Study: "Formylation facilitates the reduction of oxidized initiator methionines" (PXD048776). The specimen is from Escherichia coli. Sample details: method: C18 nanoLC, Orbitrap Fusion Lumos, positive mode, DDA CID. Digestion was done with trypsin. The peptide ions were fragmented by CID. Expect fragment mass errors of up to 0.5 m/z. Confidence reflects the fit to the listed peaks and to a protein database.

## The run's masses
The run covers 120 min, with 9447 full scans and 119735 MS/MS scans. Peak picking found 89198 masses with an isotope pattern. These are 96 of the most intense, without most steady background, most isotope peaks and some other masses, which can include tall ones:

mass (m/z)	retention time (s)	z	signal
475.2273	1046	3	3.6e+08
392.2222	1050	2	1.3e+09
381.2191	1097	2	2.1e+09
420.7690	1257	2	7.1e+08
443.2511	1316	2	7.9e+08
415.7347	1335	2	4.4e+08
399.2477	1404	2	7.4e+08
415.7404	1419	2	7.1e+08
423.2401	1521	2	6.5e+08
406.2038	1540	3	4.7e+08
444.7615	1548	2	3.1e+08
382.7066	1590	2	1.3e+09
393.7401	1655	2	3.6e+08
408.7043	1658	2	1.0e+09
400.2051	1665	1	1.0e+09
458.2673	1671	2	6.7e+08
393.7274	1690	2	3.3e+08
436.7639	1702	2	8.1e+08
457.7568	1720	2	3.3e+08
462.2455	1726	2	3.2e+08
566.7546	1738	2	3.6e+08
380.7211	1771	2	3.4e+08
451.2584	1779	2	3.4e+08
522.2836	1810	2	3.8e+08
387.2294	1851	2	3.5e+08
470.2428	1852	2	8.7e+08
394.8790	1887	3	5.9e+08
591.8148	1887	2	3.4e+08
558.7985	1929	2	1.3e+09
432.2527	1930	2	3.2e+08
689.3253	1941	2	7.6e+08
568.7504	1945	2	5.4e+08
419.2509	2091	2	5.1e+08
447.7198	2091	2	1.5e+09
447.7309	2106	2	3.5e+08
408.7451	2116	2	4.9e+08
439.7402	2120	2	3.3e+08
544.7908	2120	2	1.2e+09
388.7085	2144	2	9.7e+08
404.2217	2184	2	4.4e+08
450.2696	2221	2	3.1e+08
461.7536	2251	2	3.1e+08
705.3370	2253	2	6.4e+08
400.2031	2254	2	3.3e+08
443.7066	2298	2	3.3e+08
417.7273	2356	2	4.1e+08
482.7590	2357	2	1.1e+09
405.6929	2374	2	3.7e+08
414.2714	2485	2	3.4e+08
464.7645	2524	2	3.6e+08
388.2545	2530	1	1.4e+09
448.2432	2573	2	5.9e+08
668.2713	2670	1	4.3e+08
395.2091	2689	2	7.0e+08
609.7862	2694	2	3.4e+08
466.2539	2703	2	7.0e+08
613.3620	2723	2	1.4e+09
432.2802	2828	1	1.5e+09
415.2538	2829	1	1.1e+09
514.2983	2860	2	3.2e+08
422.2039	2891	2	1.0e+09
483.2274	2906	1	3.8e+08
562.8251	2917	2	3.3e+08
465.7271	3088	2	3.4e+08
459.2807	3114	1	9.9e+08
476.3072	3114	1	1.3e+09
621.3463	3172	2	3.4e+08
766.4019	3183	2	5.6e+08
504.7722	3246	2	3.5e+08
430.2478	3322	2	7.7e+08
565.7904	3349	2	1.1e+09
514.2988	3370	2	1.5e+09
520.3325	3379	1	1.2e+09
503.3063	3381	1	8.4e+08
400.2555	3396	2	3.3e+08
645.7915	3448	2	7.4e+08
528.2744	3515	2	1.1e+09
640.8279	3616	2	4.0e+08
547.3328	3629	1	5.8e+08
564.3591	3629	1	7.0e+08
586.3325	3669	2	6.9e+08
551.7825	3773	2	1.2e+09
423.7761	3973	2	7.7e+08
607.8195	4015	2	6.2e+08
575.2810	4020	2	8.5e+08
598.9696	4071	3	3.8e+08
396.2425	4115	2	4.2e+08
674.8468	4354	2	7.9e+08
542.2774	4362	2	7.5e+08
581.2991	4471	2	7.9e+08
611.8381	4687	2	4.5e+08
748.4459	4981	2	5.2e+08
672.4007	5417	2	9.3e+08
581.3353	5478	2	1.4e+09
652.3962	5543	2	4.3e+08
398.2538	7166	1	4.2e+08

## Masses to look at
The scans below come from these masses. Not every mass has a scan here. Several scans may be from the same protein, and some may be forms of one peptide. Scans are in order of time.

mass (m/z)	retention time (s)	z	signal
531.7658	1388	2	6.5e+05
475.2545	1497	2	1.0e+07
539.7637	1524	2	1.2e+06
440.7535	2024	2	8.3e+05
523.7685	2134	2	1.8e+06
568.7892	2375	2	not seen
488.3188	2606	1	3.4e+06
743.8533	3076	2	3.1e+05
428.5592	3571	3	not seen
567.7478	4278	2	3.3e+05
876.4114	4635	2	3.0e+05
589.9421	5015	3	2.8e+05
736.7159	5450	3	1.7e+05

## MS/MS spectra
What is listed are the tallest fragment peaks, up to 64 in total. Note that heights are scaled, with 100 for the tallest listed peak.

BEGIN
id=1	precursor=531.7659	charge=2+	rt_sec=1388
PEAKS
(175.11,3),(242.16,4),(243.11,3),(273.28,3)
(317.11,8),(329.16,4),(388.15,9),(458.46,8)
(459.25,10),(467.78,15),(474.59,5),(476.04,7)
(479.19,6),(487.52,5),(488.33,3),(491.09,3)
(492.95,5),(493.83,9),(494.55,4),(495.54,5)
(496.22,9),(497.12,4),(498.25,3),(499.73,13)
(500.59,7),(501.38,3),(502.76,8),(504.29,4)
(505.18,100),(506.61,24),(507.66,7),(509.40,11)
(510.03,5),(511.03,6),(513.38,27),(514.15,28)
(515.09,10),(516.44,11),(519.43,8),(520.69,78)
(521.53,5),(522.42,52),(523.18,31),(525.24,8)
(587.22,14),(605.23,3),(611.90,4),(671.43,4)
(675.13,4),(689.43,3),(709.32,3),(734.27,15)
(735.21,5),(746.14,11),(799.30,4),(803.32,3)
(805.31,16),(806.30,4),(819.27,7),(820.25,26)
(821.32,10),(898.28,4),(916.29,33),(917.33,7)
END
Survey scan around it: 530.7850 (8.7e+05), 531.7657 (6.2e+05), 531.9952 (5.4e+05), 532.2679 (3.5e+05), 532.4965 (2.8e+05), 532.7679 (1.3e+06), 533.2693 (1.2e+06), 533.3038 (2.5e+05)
What it could be:
- GAEAM(+15.99)QAAGLK, 99%
From: Periplasmic chaperone PpiD (ppiD, P0ADY1)
Peak annotations: 317.11 [y3]; 388.15 [y4]; 459.25 [y5]; 587.22 [y6]; 734.27 [y7]; 805.31 [y8]; 467.78 [y9++]; 329.16 [b4]; 476.04 [b5]; 675.13 [b7]; 746.14 [b8]; 803.32 [b9]; 916.29 [b10]; 242.16 [y2-H2O]; 898.28 [b10-H2O]; 522.42 [prec-H2O++]; 735.21 [y7 isotope]; 806.30 [y8 isotope]

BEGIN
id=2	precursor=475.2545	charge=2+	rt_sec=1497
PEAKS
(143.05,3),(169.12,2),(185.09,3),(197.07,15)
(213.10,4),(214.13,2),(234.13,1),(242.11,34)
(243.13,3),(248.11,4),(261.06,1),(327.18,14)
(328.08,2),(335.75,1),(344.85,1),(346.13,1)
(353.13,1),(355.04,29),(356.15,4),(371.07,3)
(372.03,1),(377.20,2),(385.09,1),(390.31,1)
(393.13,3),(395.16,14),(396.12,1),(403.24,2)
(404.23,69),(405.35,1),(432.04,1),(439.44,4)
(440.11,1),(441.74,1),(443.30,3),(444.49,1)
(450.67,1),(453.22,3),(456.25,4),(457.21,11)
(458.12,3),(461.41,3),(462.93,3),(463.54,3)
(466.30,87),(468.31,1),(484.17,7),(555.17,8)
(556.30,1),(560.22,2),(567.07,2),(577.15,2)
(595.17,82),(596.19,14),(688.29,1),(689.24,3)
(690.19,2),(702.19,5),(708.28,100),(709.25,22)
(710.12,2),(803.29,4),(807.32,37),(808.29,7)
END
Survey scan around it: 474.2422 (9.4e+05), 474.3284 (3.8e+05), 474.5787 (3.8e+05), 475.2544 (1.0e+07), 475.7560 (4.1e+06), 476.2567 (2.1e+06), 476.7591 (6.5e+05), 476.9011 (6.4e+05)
What it could be:
- AAVIEAM(+15.99)TK, 99%
From: Pyrroline-5-carboxylate reductase (proC, P0A9L8)
Peak annotations: 248.11 [y2]; 395.16 [y3]; 595.17 [y5]; 708.28 [y6]; 807.32 [y7]; 404.23 [y7++]; 143.05 [b2]; 242.11 [b3]; 355.04 [b4]; 484.17 [b5]; 555.17 [b6]; 702.19 [b7]; 803.29 [b8]; 327.18 [a4]; 456.25 [a5]; 466.30 [prec-H2O++]; 356.15 [b4 isotope]; 396.12 [y3 isotope]; 556.30 [b6 isotope]; 596.19 [y5 isotope]; 709.25 [y6 isotope]; 808.29 [y7 isotope]

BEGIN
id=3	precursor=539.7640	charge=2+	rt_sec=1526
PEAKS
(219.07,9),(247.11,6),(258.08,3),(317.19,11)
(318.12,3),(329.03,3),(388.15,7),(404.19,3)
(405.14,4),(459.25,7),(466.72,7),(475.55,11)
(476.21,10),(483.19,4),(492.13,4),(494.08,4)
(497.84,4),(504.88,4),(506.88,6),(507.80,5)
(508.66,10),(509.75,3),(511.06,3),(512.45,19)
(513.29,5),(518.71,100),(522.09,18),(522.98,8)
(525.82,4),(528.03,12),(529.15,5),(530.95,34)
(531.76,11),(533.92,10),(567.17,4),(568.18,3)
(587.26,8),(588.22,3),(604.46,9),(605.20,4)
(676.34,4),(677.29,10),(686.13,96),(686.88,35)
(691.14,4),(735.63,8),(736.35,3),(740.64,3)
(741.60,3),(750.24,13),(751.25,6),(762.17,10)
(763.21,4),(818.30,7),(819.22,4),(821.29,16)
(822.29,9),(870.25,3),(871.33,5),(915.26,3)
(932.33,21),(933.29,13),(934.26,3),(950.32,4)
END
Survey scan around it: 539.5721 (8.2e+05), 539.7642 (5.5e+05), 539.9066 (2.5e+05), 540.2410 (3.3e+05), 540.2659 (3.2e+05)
Against scan 1, this peptide measures about 16.00 Da heavier. The peaks in common include scan 1's b4, y3, y4, y5 and y6. Moved by the same mass: scan 1's b5 to 492.13, b7 to 691.14, b8 to 762.17, b10 to 932.33, y7 to 750.24.
What it could be:
- GAEAM(+31.99)QAAGLK, 90%
From: Periplasmic chaperone PpiD (ppiD, P0ADY1)
Peak annotations: 317.19 [y3]; 388.15 [y4]; 459.25 [y5]; 587.26 [y6]; 750.24 [y7]; 821.29 [y8]; 950.32 [y9]; 475.55 [y9++]; 258.08 [b3]; 329.03 [b4]; 492.13 [b5]; 691.14 [b7]; 762.17 [b8]; 932.33 [b10]; 915.26 [b10-NH3]; 530.95 [prec-H2O++]; 588.22 [y6 isotope]; 751.25 [y7 isotope]; 763.21 [b8 isotope]; 822.29 [y8 isotope]; 933.29 [b10 isotope]

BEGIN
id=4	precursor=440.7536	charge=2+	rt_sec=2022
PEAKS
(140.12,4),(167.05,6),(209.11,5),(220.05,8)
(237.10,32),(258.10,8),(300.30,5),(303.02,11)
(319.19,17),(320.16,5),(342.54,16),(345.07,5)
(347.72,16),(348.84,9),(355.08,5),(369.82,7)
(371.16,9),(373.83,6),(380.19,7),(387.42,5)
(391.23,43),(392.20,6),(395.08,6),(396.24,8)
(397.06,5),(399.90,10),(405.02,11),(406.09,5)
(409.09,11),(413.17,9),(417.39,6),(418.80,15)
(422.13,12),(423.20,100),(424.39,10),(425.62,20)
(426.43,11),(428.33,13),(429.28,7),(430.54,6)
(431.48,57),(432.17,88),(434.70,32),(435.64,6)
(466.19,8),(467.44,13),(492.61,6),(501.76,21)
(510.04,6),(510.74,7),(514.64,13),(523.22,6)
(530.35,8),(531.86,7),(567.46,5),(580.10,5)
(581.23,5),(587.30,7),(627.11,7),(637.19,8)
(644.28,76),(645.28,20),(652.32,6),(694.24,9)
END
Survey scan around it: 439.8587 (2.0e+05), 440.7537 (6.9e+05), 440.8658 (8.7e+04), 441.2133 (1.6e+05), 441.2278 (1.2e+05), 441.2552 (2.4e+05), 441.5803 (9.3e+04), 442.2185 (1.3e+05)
What it could be:
- VHGLEGLR, 95%
From: Oxygen-dependent choline dehydrogenase (betA, P17444)
Peak annotations: 587.30 [y5]; 644.28 [y6]; 391.23 [y7++]; 237.10 [b2]; 209.11 [a2]; 432.17 [prec-H2O++]; 645.28 [y6 isotope]

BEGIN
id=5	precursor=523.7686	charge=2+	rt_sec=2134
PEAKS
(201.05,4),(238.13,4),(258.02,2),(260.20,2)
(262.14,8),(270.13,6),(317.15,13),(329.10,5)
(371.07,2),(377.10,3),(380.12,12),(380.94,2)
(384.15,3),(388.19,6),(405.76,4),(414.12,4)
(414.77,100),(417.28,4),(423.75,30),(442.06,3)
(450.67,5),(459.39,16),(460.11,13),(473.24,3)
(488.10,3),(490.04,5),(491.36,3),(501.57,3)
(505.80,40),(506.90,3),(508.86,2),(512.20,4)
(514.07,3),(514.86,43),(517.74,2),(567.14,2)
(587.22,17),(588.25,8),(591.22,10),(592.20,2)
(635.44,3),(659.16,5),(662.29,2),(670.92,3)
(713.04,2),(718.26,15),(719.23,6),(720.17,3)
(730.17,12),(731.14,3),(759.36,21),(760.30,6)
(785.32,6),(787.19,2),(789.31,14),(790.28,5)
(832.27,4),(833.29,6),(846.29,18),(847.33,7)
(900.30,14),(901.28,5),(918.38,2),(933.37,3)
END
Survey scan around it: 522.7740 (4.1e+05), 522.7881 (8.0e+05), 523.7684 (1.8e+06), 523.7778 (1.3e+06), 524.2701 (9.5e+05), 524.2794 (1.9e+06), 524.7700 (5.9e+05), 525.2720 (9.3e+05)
Compared with scan 1, the neutral mass is about 15.99 Da lighter. The peaks in common include scan 1's b4, y3, y4 and y6. Shifted by that mass: that scan's b5 to 460.11, b7 to 659.16, b8 to 730.17, b9 to 787.19, b10 to 900.30.
What it could be:
- GAEAMQAAGLK, 99%
From: Periplasmic chaperone PpiD (ppiD, P0ADY1)
Peak annotations: 260.20 [y2]; 317.15 [y3]; 388.19 [y4]; 587.22 [y6]; 718.26 [y7]; 789.31 [y8]; 918.38 [y9]; 258.02 [b3]; 329.10 [b4]; 460.11 [b5]; 659.16 [b7]; 730.17 [b8]; 787.19 [b9]; 900.30 [b10]; 442.06 [b5-H2O]; 459.39 [y5 or y9++]; 514.86 [prec-H2O++]; 719.23 [y7 isotope]; 731.14 [b8 isotope]; 790.28 [y8 isotope]

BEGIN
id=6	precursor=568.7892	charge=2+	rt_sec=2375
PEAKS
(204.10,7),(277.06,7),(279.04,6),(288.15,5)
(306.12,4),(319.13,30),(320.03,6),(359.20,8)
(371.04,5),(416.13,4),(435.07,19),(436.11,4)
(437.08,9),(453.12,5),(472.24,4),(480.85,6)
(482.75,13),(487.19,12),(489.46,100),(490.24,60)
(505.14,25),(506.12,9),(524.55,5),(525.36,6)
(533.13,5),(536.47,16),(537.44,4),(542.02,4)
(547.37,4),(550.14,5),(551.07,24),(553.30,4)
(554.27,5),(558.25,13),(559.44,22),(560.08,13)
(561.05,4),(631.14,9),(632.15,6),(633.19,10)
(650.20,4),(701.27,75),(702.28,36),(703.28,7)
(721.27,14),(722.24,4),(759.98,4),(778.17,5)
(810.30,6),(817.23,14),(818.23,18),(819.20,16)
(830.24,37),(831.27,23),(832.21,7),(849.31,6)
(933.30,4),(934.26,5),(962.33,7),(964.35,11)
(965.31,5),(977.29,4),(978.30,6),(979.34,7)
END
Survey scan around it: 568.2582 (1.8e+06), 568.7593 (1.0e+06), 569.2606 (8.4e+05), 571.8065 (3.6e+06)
What it could be:
- TADQYAQALR, 99%
From: Periplasmic chaperone PpiD (ppiD, P0ADY1)
Peak annotations: 359.20 [y3]; 487.19 [y4]; 558.25 [y5]; 721.27 [y6]; 964.35 [y8]; 482.75 [y8++]; 416.13 [b4]; 650.20 [b6]; 778.17 [b7]; 962.33 [b9]; 633.19 [b6-NH3]; 559.44 [prec-H2O++]; 722.24 [y6 isotope]; 965.31 [y8 isotope]

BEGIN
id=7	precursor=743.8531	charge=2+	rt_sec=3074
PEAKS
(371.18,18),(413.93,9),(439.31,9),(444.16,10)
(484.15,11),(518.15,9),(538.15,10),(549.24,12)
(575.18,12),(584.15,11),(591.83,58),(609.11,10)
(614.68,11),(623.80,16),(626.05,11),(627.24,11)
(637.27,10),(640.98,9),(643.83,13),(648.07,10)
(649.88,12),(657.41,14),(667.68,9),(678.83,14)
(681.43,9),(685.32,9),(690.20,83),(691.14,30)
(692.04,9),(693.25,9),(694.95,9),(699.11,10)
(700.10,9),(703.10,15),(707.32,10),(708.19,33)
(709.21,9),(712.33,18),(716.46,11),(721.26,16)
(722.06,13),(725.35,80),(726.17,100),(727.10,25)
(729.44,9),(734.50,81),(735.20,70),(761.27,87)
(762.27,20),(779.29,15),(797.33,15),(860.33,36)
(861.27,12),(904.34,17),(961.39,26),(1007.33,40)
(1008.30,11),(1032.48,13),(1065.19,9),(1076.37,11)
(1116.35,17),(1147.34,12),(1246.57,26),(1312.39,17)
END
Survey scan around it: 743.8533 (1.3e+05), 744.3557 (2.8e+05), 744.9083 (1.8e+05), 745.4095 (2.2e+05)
What it could be:
- STAGYFVAN(+0.98)GM(+15.99)PVR, 98%
From: Oxygen-dependent choline dehydrogenase (betA, P17444)
Peak annotations: 371.18 [y3]; 518.15 [y4]; 575.18 [y5]; 690.20 [y6]; 761.27 [y7]; 860.33 [y8]; 1007.33 [y9]; 649.88 [y12++]; 726.17 [b7]; 797.33 [b8]; 1116.35 [b11]; 1312.39 [b13]; 609.11 [b6-H2O]; 708.19 [b7-H2O]; 779.29 [b8-H2O]; 734.50 [prec-H2O++]; 691.14 [y6 isotope]; 709.21 [b7-H2O isotope]; 727.10 [b7 isotope]; 762.27 [y7 isotope]; 861.27 [y8 isotope]; 1008.30 [y9 isotope]

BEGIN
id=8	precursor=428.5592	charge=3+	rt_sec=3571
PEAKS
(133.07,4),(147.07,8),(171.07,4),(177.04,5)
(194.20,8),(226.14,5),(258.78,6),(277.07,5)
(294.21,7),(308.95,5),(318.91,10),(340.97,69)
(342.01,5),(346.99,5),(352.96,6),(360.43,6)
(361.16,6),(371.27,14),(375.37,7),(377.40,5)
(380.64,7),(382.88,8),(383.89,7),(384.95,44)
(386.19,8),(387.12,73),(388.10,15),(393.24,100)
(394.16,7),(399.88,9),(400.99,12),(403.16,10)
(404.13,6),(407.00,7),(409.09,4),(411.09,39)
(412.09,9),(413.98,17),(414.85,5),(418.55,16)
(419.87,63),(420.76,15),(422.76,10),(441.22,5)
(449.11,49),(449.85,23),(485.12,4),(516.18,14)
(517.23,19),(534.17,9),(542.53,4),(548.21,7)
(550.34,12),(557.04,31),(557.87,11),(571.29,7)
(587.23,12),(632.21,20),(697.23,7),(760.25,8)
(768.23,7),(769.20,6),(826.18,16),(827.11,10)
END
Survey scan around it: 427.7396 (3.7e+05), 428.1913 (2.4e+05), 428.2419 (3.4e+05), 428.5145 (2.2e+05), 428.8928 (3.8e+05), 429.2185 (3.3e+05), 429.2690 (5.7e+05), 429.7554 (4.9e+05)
What it could be:
- ALDAYYALQQK, 90%
From: Periplasmic chaperone PpiD (ppiD, P0ADY1)
Peak annotations: 147.07 [y1]; 403.16 [y3]; 516.18 [y4]; 587.23 [y5]; 294.21 [y5++]; 550.34 [y9++]; 371.27 [b4]; 534.17 [b5]; 697.23 [b6]; 768.23 [b7]; 384.95 [b7++]; 441.22 [b8++]; 422.76 [prec-H2O+++]

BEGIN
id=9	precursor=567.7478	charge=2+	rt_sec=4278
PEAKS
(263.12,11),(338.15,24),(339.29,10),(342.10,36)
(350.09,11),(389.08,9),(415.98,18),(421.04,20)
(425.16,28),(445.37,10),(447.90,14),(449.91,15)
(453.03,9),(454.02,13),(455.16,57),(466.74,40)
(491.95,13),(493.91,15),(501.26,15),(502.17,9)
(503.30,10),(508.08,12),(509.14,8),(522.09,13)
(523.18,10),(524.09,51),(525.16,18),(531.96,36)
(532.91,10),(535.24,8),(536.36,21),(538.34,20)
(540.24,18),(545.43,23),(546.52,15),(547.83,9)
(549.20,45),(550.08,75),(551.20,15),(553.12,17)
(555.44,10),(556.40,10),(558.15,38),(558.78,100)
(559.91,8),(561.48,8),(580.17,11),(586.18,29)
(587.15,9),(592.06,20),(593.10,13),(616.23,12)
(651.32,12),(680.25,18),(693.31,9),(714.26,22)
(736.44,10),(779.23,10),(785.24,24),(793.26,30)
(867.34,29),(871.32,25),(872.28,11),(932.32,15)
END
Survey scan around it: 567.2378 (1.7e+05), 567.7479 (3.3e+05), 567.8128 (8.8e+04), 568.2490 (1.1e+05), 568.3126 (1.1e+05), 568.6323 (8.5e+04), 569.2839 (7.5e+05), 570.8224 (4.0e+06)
What it could be:
- SDFAQMLDAH, 99%
From: Peptidoglycan-associated lipoprotein (pal, P0A913)
Peak annotations: 342.10 [y3]; 455.16 [y4]; 586.18 [y5]; 714.26 [y6]; 785.24 [y7]; 932.32 [y8]; 466.74 [y8++]; 524.09 [y9++]; 350.09 [b3]; 421.04 [b4]; 549.20 [b5]; 680.25 [b6]; 793.26 [b7]; 558.78 [prec-H2O++]; 587.15 [y5 isotope]

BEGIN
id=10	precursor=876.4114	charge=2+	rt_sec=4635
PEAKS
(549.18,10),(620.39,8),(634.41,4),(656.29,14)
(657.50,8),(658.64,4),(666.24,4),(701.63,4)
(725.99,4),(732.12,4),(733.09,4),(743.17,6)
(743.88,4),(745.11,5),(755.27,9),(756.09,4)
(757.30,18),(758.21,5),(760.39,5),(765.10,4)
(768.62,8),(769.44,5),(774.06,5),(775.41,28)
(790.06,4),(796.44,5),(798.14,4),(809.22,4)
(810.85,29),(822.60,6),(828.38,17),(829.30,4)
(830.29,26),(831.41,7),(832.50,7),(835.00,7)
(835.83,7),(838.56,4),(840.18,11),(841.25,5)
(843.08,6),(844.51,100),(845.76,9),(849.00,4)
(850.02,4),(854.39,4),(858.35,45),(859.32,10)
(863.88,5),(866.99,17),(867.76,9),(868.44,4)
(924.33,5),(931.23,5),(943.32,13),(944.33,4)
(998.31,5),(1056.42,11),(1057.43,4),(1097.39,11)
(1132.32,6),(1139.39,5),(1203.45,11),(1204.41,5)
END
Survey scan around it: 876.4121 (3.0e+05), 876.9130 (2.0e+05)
What it could be:
- SDFAQM(+15.99)LDAHANFLR, 99%
From: Peptidoglycan-associated lipoprotein (pal, P0A913)
Peak annotations: 620.39 [y5]; 757.30 [y6]; 828.38 [y7]; 943.32 [y8]; 1056.42 [y9]; 775.41 [y13++]; 809.22 [b7]; 924.33 [b8]; 1132.32 [b10]; 549.18 [b5 or y4]; 1203.45 [y10 or b11]; 758.21 [y6 isotope]; 829.30 [y7 isotope]; 944.33 [y8 isotope]; 1057.43 [y9 isotope]

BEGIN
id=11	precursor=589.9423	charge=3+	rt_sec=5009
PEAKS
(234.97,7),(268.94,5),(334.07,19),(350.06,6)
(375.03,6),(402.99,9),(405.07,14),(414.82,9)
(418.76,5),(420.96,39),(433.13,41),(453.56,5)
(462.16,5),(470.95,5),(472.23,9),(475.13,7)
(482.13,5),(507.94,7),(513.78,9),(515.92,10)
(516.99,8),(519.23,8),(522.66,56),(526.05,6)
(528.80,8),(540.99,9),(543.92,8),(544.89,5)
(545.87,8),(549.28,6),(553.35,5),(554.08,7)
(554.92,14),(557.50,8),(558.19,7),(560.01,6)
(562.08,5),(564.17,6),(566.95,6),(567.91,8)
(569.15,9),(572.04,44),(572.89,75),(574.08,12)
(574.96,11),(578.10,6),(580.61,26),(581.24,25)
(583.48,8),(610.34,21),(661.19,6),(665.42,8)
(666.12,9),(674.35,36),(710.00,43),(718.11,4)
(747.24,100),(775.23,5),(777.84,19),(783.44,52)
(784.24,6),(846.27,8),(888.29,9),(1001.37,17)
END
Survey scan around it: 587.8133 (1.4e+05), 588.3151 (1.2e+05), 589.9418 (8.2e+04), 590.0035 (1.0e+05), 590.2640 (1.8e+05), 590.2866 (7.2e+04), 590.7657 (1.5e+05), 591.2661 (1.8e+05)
Compared with scan 9, the neutral mass is about 633.32 Da heavier. The peaks in common include scan 9's b3 and b4. Shifted by that mass, divided by the ion's charge: scan 9's y8++ to 783.44 (y13++ here).
What it could be:
- SDFAQM(+31.99)LDAHANFLR, 80%
From: Peptidoglycan-associated lipoprotein (pal, P0A913), if the peptide is right
Peak annotations: 414.82 [y7++]; 472.23 [y8++]; 528.80 [y9++]; 674.35 [y11++]; 710.00 [y12++]; 783.44 [y13++]; 522.66 [y13+++]; 350.06 [b3]; 420.96 [b4]; 665.42 [y11-H2O++]; 610.34 [y10++ or b11++]

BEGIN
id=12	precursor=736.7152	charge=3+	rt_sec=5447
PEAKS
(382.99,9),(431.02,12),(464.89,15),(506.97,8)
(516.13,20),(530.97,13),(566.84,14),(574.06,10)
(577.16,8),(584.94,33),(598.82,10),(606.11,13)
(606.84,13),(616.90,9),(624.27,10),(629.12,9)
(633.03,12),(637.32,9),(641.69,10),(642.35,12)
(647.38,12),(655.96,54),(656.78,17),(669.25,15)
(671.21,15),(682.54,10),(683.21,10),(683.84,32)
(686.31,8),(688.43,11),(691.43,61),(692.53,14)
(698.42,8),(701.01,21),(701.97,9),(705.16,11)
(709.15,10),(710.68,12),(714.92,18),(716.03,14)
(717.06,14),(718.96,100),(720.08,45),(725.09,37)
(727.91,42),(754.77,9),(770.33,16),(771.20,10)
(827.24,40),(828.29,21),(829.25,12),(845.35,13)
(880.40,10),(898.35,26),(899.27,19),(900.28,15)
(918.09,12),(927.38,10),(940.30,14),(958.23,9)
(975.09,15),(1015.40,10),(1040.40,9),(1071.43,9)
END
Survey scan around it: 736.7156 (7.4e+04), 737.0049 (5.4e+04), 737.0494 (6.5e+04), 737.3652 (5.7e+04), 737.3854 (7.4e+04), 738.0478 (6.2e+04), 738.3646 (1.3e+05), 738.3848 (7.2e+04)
What it could be:
- NQLTTQQLINGVAGTDFM(+15.99)LK, 90%
From: Periplasmic chaperone PpiD (ppiD, P0ADY1)
Peak annotations: 669.25 [y5]; 770.33 [y6]; 827.24 [y7]; 898.35 [y8]; 584.94 [y11++]; 686.31 [b6]; 927.38 [b8]; 1040.40 [b9]; 655.96 [b12++]; 691.43 [b13++]; 880.40 [y8-H2O]; 771.20 [y6 isotope]; 828.29 [y7 isotope]; 899.27 [y8 isotope]

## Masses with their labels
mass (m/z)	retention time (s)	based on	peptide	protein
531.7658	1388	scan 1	GAEAM(+15.99)QAAGLK	ppiD
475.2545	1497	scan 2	AAVIEAM(+15.99)TK	proC
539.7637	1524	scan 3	GAEAM(+31.99)QAAGLK	ppiD
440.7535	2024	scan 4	VHGLEGLR	betA
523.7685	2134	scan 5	GAEAMQAAGLK	ppiD
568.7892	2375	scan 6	TADQYAQALR	ppiD
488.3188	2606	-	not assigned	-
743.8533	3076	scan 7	STAGYFVAN(+0.98)GM(+15.99)PVR	betA
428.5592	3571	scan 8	ALDAYYALQQK	ppiD
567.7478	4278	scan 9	SDFAQMLDAH	pal
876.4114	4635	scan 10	SDFAQM(+15.99)LDAHANFLR	pal
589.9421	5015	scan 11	SDFAQM(+31.99)LDAHANFLR (uncertain)	pal, if the peptide is right
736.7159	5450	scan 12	NQLTTQQLINGVAGTDFM(+15.99)LK	ppiD

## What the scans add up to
- Scans 1, 3, 5, 6, 8 and 12: 4 peptides of Periplasmic chaperone PpiD (ppiD, P0ADY1). These scans cover residues 148-177, 380-390 and 515-525 of its 623 residues.
- Scans 4 and 7: 2 peptides of Oxygen-dependent choline dehydrogenase (betA, P17444). These scans cover residues 494-501 and 540-553 of its 556 residues.
- Scans 9 and 10: 2 peptides of Peptidoglycan-associated lipoprotein (pal, P0A913). These scans cover residues 82-96 of its 173 residues. Scan 11 may belong here too.